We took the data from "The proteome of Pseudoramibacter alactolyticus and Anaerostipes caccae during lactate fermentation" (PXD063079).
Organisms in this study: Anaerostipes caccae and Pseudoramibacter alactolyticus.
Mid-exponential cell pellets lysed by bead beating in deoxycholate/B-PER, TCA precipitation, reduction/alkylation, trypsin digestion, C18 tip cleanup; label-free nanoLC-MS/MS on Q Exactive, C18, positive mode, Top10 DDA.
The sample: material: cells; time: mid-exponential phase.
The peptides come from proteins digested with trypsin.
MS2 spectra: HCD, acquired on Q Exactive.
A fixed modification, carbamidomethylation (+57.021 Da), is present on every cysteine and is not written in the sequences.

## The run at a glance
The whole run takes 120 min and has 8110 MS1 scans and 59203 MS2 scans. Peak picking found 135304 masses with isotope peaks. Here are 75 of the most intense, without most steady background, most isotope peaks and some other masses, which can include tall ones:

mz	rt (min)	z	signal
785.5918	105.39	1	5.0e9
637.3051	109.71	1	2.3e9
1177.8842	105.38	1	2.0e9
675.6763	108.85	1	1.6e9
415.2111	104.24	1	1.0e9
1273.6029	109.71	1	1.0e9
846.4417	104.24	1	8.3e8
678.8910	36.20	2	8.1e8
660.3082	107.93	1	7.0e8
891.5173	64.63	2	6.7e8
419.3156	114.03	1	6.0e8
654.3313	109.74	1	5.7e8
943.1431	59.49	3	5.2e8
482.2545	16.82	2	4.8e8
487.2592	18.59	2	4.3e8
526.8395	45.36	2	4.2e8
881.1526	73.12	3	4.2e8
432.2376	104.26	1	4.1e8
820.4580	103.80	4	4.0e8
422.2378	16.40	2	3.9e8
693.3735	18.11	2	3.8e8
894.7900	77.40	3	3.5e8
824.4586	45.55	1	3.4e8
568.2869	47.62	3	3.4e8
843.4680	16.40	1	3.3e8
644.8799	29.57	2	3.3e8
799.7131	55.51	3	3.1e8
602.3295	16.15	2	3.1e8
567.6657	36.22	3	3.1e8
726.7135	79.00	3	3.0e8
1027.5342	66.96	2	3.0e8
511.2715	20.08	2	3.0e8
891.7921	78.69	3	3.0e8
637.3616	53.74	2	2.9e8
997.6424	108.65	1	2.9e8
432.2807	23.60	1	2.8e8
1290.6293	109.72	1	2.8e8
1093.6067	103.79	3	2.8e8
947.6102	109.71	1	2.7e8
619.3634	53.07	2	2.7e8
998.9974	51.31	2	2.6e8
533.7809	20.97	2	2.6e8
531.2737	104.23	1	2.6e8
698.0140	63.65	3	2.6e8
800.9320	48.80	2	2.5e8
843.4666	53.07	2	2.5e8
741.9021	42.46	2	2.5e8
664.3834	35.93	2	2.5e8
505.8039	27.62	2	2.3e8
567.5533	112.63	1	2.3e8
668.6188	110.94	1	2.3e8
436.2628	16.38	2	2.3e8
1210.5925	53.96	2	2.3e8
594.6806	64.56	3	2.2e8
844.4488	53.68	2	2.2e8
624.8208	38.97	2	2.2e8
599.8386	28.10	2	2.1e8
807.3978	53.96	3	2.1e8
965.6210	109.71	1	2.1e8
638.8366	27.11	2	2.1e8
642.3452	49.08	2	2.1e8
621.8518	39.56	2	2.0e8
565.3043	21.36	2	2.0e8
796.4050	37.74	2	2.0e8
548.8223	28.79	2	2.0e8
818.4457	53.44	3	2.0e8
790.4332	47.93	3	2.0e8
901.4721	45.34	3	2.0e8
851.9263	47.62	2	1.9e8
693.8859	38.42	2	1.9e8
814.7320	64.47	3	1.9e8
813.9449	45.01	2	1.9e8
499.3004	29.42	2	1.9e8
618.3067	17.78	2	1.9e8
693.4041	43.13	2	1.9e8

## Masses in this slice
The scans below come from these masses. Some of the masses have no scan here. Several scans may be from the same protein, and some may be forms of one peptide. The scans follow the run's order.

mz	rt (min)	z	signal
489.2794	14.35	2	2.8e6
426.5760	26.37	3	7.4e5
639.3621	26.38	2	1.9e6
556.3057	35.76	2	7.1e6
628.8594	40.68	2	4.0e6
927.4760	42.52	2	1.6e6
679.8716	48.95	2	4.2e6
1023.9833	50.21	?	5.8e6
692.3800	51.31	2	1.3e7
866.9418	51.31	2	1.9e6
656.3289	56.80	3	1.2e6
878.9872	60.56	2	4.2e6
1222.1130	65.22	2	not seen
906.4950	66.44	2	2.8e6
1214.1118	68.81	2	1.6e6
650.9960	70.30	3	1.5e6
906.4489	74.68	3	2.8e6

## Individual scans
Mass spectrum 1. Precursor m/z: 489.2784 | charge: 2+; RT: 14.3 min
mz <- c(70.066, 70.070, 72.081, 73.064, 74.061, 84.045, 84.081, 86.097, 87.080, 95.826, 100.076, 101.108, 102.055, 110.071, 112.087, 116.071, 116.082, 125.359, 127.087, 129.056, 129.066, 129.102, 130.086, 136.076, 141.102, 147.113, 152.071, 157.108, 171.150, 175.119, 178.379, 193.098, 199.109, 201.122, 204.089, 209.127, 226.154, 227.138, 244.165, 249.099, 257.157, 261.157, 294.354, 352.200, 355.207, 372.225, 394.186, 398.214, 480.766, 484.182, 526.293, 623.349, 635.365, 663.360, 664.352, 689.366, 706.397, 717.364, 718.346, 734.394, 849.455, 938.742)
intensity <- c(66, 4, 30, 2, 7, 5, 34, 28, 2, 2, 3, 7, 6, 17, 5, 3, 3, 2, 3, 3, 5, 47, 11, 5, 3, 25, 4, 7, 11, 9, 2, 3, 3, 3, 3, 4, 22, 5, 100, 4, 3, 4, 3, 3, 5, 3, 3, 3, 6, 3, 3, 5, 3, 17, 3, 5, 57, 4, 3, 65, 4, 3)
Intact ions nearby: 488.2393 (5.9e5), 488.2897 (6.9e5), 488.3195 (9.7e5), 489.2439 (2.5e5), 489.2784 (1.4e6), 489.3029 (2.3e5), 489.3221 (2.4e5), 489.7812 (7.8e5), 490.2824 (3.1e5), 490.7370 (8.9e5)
Identified fragments: imm P 70.066, imm T 74.061, imm K-NH3 84.081, imm K 101.108, imm R-NH3 112.087, internal GA 129.066, y1-H2O 129.102, y1-NH3 130.086, y1 147.113, internal PT 199.109, y2-H2O 226.154, y2-NH3 227.138, y2 244.165, b3 355.207, y4 372.225, prec-NH3^2+ 480.766, y6 526.293, y7 623.349, a7 635.365, b7 663.360, y8-H2O 706.397, b8-NH3 717.364, b8 734.394
Putative peptide: RPTPPGGAPK - 99%
From: Small ribosomal subunit protein uS4 (rpsD, E6MHJ8)

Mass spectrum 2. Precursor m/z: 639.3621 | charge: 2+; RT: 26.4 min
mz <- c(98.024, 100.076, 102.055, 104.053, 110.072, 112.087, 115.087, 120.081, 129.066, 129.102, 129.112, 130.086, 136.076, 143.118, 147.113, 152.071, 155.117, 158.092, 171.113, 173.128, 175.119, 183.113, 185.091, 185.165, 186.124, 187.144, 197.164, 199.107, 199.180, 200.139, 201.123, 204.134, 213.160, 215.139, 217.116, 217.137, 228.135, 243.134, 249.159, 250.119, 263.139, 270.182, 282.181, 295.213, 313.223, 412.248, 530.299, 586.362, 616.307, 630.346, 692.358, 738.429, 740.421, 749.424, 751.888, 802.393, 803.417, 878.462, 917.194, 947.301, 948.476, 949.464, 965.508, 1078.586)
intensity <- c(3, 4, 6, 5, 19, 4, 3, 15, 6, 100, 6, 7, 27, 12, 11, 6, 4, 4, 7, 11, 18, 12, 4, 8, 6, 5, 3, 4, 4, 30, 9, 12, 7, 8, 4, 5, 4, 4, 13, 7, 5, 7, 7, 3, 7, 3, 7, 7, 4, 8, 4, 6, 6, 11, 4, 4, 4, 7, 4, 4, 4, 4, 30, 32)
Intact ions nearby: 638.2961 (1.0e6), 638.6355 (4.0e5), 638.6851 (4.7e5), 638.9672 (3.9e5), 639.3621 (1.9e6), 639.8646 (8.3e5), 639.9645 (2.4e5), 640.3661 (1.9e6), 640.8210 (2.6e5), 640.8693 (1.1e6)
Identified fragments: imm E 102.055, imm R-NH3 112.087, imm R 129.112, imm Y 136.076, y1-NH3 158.092, y1 175.119, b2-NH3 183.113, b2 200.139, b3-H2O 295.213, b3 313.223, y5 586.362, b6 692.358, y6 749.424, y7 878.462, y8-NH3 948.476, y8 965.508, y9 1078.586
Putative peptide: AKLSEYGLQLR - 90%
From: Small ribosomal subunit protein uS4 (rpsD, E6MHJ8)

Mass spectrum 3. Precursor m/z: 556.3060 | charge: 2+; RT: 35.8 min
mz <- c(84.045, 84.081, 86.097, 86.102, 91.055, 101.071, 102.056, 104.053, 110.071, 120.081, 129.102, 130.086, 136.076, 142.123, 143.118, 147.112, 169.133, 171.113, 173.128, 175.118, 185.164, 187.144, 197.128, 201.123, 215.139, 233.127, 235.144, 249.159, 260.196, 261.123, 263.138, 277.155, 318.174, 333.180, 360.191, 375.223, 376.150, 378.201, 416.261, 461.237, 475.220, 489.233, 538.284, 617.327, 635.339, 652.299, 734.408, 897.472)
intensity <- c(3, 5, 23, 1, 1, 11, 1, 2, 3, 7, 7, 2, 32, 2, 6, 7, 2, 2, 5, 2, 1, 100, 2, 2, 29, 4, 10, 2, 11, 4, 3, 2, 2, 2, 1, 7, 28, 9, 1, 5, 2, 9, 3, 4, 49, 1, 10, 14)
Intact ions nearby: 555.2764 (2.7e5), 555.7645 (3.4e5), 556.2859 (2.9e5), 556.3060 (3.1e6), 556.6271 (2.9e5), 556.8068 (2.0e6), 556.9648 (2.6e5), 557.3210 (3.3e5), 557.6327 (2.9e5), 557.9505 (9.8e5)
Identified fragments: imm K-NH3 84.081, imm L/I 86.097, y1-H2O 129.102, y1-NH3 130.086, imm Y 136.076, y1 147.112, a2 187.144, b2-H2O 197.128, b2 215.139, internal PY-CO 233.127, internal YV-CO 235.144, internal LY-CO 249.159, y2 260.196, internal PY 261.123, internal YV 263.138, internal LY 277.155, y5^2+ 318.174, b3-H2O 360.191, y3 375.223, internal PYD 376.150, b3 378.201, internal VPYD 475.220, internal PYDL 489.233, y4 538.284, y5-H2O 617.327, y5 635.339, y6 734.408, y7 897.472
Putative peptide: TLYVPYDLK - 99%
From: Transcriptional regulator, LacI family (HMP0721_0560, E6MEX7)

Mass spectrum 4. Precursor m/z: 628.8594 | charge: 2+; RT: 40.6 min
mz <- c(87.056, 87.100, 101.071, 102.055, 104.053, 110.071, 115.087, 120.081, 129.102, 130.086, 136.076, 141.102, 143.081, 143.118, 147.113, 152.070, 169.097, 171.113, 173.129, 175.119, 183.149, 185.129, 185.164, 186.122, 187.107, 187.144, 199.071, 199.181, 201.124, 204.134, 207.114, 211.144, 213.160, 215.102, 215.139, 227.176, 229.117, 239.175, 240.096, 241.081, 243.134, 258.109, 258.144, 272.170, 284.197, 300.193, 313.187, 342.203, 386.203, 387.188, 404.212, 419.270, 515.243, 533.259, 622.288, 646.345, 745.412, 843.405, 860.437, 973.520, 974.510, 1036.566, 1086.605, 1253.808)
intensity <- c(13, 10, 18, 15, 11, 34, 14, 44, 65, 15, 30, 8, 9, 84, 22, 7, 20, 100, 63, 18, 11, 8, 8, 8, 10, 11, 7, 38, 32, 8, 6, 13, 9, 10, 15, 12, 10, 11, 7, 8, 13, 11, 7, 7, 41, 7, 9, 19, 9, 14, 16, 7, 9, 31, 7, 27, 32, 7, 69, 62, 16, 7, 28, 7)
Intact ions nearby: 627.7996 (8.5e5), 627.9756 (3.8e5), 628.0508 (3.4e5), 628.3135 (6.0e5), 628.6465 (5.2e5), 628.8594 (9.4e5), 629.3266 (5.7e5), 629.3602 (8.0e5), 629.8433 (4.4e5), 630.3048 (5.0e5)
Identified fragments: imm Q 101.071, imm E 102.055, y1-H2O 129.102, y1-NH3 130.086, a2 143.118, y1 147.113, b2 171.113, internal VI-CO 185.164, internal DV-CO 187.107, internal IL-CO 199.181, internal LD-CO 201.124, internal VI 213.160, internal DV 215.102, internal IE-CO 215.139, internal IL 227.176, internal LD 229.117, internal EQ-H2O 240.096, internal IE 243.134, internal EQ 258.109, y2-H2O 258.144, b3 284.197, internal ILD 342.203, y3-H2O 386.203, y3-NH3 387.188, y3 404.212, y4-H2O 515.243, y4 533.259, y5 646.345, y6 745.412, y7-NH3 843.405, y7 860.437, y8 973.520, y9 1086.605
Putative peptide: AVILDVIEQEK - 99%
From: UDP-N-acetylmuramyl-tripeptide synthetase (murE, E6MGL1)

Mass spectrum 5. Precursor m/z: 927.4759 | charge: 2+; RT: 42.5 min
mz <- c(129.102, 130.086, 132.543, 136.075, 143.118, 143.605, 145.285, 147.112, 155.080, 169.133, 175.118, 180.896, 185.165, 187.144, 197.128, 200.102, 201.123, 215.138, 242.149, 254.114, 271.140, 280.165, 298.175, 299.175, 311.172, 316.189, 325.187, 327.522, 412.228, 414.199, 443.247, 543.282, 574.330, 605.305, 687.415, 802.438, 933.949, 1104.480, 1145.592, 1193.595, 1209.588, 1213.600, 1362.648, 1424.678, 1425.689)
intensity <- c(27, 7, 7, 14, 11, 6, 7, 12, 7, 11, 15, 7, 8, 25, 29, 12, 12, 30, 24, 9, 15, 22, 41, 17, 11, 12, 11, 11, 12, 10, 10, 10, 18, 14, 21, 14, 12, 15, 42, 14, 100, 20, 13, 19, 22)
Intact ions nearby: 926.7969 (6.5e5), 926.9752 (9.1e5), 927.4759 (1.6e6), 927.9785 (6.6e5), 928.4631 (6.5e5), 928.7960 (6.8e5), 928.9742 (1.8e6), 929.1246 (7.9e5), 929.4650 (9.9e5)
Identified fragments: imm Y 136.075, y1 175.118, a2 187.144, b2-H2O 197.128, internal IS 201.123, b2 215.138, internal IGA 242.149, b3-H2O 298.175, b3 316.189, y6 574.330, y7 687.415, y8 802.438, y11-CH4SO 1145.592, y11 1209.588, y13 1424.678, y13 isotope 1425.689
Putative peptide: ITTISQPM[Oxidation]YDIGAVATR as its M+1 isotope - 95%
From: Transcriptional regulator, LacI family (HMP0721_0560, E6MEX7)

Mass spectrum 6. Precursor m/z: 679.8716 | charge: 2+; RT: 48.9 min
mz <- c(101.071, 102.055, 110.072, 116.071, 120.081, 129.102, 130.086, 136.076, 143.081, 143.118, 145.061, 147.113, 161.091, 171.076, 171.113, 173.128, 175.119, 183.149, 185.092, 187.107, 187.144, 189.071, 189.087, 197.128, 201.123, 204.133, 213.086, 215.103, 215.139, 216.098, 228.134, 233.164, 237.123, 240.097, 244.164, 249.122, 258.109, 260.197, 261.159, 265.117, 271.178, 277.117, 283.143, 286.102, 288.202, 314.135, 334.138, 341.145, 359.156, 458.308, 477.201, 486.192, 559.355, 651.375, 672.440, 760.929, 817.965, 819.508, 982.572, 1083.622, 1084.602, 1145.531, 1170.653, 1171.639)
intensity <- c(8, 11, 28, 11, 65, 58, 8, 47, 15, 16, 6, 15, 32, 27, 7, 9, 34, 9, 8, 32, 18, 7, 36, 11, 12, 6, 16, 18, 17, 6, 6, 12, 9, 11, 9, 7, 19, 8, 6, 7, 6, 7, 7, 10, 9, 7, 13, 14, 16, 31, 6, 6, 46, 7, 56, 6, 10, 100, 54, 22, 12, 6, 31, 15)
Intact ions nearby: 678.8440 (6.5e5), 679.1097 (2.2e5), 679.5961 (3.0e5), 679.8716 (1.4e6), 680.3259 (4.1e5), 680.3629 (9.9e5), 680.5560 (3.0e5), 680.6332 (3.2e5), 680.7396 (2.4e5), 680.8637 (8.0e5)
Identified fragments: imm F 120.081, imm Y 136.076, internal GI-CO 143.118, a2 161.091, b2-H2O 171.076, internal GI 171.113, y1 175.119, internal LT-CO 187.144, b2 189.087, internal LT-H2O 197.128, internal LT 215.139, internal FL-CO 233.164, internal TY-CO 237.123, b3-H2O 258.109, internal FL 261.159, internal TY 265.117, y2-NH3 271.178, y2 288.202, b4-H2O 359.156, y4 458.308, y5 559.355, y6 672.440, y7 819.508, y8 982.572, y9 1083.622, y10 1170.653
Putative peptide: TSSTYFLTGILR - 99%
From: UDP-N-acetylmuramyl-tripeptide synthetase (murE, E6MGL1)

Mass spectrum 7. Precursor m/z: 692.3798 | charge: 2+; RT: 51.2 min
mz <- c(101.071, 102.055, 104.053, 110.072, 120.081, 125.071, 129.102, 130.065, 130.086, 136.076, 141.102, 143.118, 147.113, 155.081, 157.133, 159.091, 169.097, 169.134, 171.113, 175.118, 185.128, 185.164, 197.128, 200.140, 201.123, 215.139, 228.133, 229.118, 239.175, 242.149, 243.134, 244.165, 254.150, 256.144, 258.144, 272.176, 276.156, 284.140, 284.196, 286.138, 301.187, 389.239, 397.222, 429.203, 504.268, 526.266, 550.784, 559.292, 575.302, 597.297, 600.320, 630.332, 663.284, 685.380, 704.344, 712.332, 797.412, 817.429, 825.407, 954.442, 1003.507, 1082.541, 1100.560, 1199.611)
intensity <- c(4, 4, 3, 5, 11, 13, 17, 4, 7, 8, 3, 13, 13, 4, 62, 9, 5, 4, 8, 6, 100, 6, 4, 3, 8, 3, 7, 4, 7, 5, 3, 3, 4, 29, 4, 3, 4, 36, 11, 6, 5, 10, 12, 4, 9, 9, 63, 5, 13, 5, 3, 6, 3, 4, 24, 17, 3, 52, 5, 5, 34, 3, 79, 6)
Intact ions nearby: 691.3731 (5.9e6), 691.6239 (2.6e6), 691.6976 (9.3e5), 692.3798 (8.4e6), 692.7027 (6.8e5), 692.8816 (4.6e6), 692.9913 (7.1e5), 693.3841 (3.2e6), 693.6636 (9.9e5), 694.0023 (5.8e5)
Identified fragments: imm E 102.055, y1-H2O 129.102, y1-NH3 130.086, y1 147.113, a2 157.133, imm W 159.091, internal VP-CO 169.134, b2 185.128, internal VP 197.128, internal DL-CO 201.123, internal LE-CO 215.139, internal DL 229.118, internal LE 243.134, internal PW-CO 256.144, y2-H2O 258.144, y2 276.156, internal PW 284.140, b3 284.196, y3 389.239, internal PWL 397.222, y4 504.268, internal PWLE 526.266, y9^2+ 550.784, y5 575.302, y10^2+ 600.320, y6 704.344, internal PWLEAD 712.332, y7 817.429, y8 1003.507, y9-H2O 1082.541, y9 1100.560
Putative peptide: AIVPWLEADLEK - 99%
From: Small ribosomal subunit protein uS4 (rpsD, E6MHJ8)

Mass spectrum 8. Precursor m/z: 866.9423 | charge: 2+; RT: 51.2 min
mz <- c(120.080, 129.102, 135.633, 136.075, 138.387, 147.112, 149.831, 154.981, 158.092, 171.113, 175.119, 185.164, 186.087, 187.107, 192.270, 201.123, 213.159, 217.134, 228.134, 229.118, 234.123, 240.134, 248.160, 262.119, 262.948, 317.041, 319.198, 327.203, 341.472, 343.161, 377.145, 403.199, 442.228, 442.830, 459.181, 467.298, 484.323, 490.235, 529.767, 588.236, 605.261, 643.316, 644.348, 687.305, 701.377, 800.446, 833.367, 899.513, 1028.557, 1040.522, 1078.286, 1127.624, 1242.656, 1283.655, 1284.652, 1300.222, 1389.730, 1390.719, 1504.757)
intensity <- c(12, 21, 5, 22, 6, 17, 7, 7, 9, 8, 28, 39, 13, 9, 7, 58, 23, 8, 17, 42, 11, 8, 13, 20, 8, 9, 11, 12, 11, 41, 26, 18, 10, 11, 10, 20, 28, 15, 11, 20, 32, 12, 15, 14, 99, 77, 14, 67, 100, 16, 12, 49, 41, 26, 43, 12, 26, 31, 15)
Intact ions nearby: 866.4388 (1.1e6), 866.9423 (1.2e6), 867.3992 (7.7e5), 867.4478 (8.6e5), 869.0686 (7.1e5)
Identified fragments: imm F 120.080, y1-NH3 158.092, y1 175.119, internal IV-CO 185.164, a2 201.123, internal IV 213.159, internal LN 228.134, b2 229.118, internal NF-CO 234.123, internal NF 262.119, b3 343.161, internal NFD 377.145, y4-NH3 467.298, y4 484.323, b4 490.235, b5-NH3 588.236, b5 605.261, y5 644.348, b6-NH3 687.305, y6 701.377, y7 800.446, b7 833.367, y8 899.513, y9 1028.557, y10 1127.624, y11 1242.656, y12 1389.730
Putative peptide: DLNFDVEVVGCPIVR as its M+1 isotope - 99%
From: Pantothenate synthetase (panC, E6MED7)

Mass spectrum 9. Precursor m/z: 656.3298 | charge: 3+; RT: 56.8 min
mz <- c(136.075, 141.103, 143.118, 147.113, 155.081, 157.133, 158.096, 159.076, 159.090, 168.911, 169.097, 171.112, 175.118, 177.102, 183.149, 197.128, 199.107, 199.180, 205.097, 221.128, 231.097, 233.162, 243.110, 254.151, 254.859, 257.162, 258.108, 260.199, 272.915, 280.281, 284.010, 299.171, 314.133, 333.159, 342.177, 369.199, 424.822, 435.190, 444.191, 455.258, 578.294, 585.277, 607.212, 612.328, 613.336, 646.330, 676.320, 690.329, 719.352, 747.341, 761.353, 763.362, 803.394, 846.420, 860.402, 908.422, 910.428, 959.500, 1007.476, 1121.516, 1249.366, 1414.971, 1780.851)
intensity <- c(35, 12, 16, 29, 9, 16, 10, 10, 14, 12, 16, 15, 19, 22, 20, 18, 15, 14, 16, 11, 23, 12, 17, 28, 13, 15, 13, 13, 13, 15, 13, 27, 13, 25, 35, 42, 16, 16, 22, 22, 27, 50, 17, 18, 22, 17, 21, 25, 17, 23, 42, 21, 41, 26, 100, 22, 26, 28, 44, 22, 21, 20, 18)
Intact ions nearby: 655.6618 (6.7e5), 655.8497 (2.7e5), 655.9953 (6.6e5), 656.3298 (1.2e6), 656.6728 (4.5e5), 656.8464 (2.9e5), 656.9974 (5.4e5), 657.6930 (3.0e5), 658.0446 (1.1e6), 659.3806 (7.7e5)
Identified fragments: y1 175.118, b3 254.151, y3 369.199, internal FATD 435.190, y5 585.277, b7 676.320, y7 803.394, b9 846.420, y8 860.402, b10 959.500, y9 1007.476
Putative peptide: VGPGAM[Oxidation]FVAIFGFATDGHR as its M+1 isotope - 65% / VGP[Oxidation]GAMFVAIFGFATDGHR as its M+1 isotope - 30%
Localization is not certain.
From: UDP-N-acetylmuramyl-tripeptide synthetase (murE, E6MGL1)

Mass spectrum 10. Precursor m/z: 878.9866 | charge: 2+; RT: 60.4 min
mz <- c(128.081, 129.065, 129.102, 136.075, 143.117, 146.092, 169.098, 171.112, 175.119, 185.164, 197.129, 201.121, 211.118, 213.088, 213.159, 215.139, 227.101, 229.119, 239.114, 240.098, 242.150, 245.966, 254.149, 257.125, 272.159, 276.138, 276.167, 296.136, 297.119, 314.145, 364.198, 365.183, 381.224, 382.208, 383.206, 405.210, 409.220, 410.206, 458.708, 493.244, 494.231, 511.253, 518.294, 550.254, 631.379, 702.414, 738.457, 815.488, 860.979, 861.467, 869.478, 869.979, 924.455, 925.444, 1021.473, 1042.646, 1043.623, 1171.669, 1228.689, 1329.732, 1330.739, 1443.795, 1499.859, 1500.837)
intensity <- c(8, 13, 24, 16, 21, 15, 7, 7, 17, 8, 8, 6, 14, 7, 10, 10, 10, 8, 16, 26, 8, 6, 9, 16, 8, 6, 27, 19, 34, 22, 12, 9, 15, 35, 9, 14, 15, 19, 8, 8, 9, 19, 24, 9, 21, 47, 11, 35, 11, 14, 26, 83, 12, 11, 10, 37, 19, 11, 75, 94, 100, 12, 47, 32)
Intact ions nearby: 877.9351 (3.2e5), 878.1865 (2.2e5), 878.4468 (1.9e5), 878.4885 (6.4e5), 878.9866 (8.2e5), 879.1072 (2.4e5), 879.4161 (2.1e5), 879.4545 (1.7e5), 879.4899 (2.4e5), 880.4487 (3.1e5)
Identified fragments: internal GI-CO 143.117, internal GI 171.112, y1 175.119, internal IT-H2O 197.129, internal IT 215.139, b2-H2O 239.114, b2-NH3 240.098, internal GIT-H2O 254.149, b2 257.125, internal GIT 272.159, y2 276.167, b3-H2O 296.136, b3-NH3 297.119, b3 314.145, y3 405.210, b4-H2O 409.220, b4-NH3 410.206, b5-NH3 511.253, y4 518.294, y5 631.379, y6 702.414, prec-H2O^2+ 869.478, prec-NH3^2+ 869.979, y10 1171.669, y11 1228.689, y12 1329.732, y12 isotope 1330.739
Putative peptide: QQGITGENLLALLETR as its M+1 isotope - 99%
From: Small ribosomal subunit protein uS4 (rpsD, E6MHJ8)

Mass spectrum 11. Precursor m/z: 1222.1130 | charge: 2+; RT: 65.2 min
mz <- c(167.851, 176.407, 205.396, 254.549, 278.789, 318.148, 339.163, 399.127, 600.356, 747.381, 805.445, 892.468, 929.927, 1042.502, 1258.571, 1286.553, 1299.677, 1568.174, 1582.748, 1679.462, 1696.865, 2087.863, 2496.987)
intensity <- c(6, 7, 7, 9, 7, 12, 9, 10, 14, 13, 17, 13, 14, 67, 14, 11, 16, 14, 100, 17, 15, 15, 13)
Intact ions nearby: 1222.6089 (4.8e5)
Identified fragments: internal GIM[Oxidation] 318.148, b7 747.381, y8 1042.502, y10 1258.571, y13 1582.748
Putative peptide: TNTLGIM[Oxidation]IPNITDPFYTEMVR as its M+1 isotope - 60% / something else - 40%
From: Transcriptional regulator, LacI family (HMP0721_0560, E6MEX7), if the peptide is right

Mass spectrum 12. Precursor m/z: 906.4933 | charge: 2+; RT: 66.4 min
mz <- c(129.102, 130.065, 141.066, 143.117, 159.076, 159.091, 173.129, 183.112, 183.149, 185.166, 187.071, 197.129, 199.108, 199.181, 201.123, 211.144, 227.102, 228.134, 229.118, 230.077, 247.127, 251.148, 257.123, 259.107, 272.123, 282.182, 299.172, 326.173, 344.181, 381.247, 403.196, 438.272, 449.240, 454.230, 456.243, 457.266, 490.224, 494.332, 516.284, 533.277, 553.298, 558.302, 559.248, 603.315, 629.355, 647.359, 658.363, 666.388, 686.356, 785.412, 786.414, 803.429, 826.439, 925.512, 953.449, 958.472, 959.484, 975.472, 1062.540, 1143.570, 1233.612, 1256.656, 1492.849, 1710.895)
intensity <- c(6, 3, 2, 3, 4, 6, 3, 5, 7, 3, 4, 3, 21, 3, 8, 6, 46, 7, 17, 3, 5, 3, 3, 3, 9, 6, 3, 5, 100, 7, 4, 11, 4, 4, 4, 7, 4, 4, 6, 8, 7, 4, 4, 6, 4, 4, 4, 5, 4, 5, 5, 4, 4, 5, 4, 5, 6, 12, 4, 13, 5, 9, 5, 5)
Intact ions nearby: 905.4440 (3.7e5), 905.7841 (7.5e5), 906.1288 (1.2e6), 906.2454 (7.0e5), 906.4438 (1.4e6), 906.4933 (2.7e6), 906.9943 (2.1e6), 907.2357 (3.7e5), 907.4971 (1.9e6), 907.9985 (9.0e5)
Identified fragments: internal TV-CO 173.129, internal TV-H2O 183.112, internal IP-CO 183.149, internal PE-CO 199.108, a2 199.181, internal TV 201.123, internal IP 211.144, internal PE 227.102, y2-H2O 229.118, internal DN 230.077, y2 247.127, internal VGD 272.123, internal PAI 282.182, y3-H2O 326.173, y3 344.181, internal PAIV 381.247, b4 456.243, y4 457.266, internal PAIVI 494.332, b5 603.315, b6-H2O 686.356, b7-H2O 785.412, b7-NH3 786.414, b7 803.429, b9 975.472, b11 1143.570, b12 1256.656
Putative peptide: LIDNFTVGDPAIVIPEV - 99%
From: Pantothenate synthetase (panC, E6MED7)

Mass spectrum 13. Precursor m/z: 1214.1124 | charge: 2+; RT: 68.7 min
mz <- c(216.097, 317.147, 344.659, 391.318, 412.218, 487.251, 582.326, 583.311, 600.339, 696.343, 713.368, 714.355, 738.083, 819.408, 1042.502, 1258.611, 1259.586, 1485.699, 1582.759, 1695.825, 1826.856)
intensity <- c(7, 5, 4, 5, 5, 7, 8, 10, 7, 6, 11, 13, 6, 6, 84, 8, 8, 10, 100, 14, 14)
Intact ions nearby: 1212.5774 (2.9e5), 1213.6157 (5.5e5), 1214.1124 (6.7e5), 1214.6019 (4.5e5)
Identified fragments: b2 216.097, b3 317.147, b4-H2O 412.218, b5 487.251, b6-H2O 582.326, b6-NH3 583.311, b6 600.339, b7-H2O 713.368, b7-NH3 714.355, y8 1042.502, y12 1485.699, y13 1582.759, y14 1695.825, y15 1826.856
Putative peptide: TNTLGIMIPNITDPFYTEMVR as its M+1 isotope - 90%
From: Transcriptional regulator, LacI family (HMP0721_0560, E6MEX7)

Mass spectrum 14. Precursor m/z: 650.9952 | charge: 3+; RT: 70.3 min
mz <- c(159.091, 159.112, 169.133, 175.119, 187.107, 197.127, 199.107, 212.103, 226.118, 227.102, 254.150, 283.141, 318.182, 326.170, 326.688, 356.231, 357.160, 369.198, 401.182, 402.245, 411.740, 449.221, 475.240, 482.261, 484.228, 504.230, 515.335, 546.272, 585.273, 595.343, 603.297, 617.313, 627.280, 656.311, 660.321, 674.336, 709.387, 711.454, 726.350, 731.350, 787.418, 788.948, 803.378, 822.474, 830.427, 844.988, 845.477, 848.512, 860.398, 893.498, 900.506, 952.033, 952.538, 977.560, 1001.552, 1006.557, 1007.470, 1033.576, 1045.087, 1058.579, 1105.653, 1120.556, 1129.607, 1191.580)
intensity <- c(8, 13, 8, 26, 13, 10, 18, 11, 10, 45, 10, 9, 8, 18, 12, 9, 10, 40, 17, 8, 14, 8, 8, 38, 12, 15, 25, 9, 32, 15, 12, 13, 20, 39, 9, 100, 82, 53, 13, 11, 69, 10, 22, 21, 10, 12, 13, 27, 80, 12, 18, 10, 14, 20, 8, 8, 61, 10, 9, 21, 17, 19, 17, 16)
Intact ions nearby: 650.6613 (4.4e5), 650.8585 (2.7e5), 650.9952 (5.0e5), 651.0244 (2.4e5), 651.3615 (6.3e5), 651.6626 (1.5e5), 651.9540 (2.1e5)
Identified fragments: y1 175.119, internal GPG 212.103, internal PGA 226.118, b3 254.150, internal GPGA 283.141, internal FVA 318.182, internal PGAM 357.160, y3 369.198, internal AMFV 449.221, y4 484.228, internal PGAMF 504.230, y5 585.273, internal PGAMFV 603.297, y6 656.311, b7 660.321, y7 803.378, b9 830.427, y8 860.398, y9 1007.470, y10 1120.556, y11 1191.580
Putative peptide: VGPGAMFVAIFGFATDGHR as its M+1 isotope - 99%
From: UDP-N-acetylmuramyl-tripeptide synthetase (murE, E6MGL1)

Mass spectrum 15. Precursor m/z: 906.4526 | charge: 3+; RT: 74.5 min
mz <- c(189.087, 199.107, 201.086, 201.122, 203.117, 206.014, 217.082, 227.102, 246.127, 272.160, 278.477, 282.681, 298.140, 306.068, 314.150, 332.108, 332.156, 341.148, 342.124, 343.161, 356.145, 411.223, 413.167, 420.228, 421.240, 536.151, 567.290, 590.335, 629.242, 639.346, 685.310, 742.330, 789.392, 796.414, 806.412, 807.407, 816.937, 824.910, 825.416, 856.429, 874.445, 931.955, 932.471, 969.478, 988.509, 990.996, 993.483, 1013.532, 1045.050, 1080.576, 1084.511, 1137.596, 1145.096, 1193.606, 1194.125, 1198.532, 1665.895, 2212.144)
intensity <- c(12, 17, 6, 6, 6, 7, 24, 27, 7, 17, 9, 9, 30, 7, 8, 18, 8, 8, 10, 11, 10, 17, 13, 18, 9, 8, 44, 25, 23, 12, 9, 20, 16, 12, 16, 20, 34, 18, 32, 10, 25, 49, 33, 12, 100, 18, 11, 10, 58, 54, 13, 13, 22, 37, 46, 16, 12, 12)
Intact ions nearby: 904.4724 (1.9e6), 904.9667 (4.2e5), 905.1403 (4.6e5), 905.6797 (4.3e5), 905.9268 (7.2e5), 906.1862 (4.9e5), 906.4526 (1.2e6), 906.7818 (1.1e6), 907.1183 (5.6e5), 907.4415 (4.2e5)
Identified fragments: a2 189.087, internal PE-CO 199.107, internal EA 201.086, b2 217.082, internal PE 227.102, internal PEA 298.140, b3 332.108, internal PEAI 411.223, internal DPEA 413.167, y4 567.290, b6 629.242, b7 742.330, y14^2+ 816.937, y15^2+ 874.445, y16^2+ 931.955, y17^2+ 988.509, y8 993.483, y18^2+ 1045.050, y19^2+ 1080.576, y20^2+ 1145.096, y21^2+ 1193.606, b11 1198.532
Putative peptide: SEDPEAILDDIEAAVRPITDQYTR - 99%
From: UDP-N-acetylmuramyl-tripeptide synthetase (murE, E6MGL1)

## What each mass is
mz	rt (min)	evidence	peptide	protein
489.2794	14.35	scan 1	RPTPPGGAPK	rpsD
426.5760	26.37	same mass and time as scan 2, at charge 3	AKLSEYGLQLR	rpsD
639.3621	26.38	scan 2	AKLSEYGLQLR	rpsD
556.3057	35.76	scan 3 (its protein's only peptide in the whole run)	TLYVPYDLK	Transcriptional regulator, LacI family (E6MEX7) (rests on one peptide)
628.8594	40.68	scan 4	AVILDVIEQEK	murE
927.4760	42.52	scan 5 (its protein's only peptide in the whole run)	ITTISQPM[Oxidation]YDIGAVATR as its M+1 isotope	Transcriptional regulator, LacI family (E6MEX7) (rests on one peptide)
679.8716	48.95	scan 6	TSSTYFLTGILR	murE
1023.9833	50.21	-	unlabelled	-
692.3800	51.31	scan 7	AIVPWLEADLEK	rpsD
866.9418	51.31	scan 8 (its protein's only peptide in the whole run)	DLNFDVEVVGCPIVR as its M+1 isotope	panC (rests on one peptide)
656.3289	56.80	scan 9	VGPGAM[Oxidation]FVAIFGFATDGHR as its M+1 isotope (site uncertain)	murE
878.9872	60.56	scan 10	QQGITGENLLALLETR as its M+1 isotope	rpsD
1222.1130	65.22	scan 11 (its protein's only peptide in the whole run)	TNTLGIM[Oxidation]IPNITDPFYTEMVR as its M+1 isotope (uncertain)	Transcriptional regulator, LacI family (E6MEX7), if the peptide is right (rests on one peptide)
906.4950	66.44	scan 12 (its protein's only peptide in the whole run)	LIDNFTVGDPAIVIPEV	panC (rests on one peptide)
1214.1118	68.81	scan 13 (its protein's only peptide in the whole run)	TNTLGIMIPNITDPFYTEMVR as its M+1 isotope	Transcriptional regulator, LacI family (E6MEX7) (rests on one peptide)
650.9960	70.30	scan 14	VGPGAMFVAIFGFATDGHR as its M+1 isotope	murE
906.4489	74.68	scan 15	SEDPEAILDDIEAAVRPITDQYTR	murE

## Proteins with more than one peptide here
- Scans 1, 2, 7 and 10: 4 peptides of Small ribosomal subunit protein uS4 (rpsD, E6MHJ8). These scans cover residues 37-46, 49-59, 85-100 and 169-180 of its 209 residues.
- Scans 3, 5 and 13: 3 peptides of Transcriptional regulator, LacI family (HMP0721_0560, E6MEX7). These scans cover residues 60-80, 287-303 and 318-326 of its 337 residues. Scan 11 may belong here too.
- Scans 4, 6, 9, 14 and 15: 4 peptides of UDP-N-acetylmuramyl-tripeptide synthetase (murE, E6MGL1). These scans cover residues 59-77, 142-153, 438-461 and 506-516 of its 519 residues.
- Scans 8 and 12: 2 peptides of Pantothenate synthetase (panC, E6MED7). These scans cover residues 163-177 and 273-289 of its 289 residues.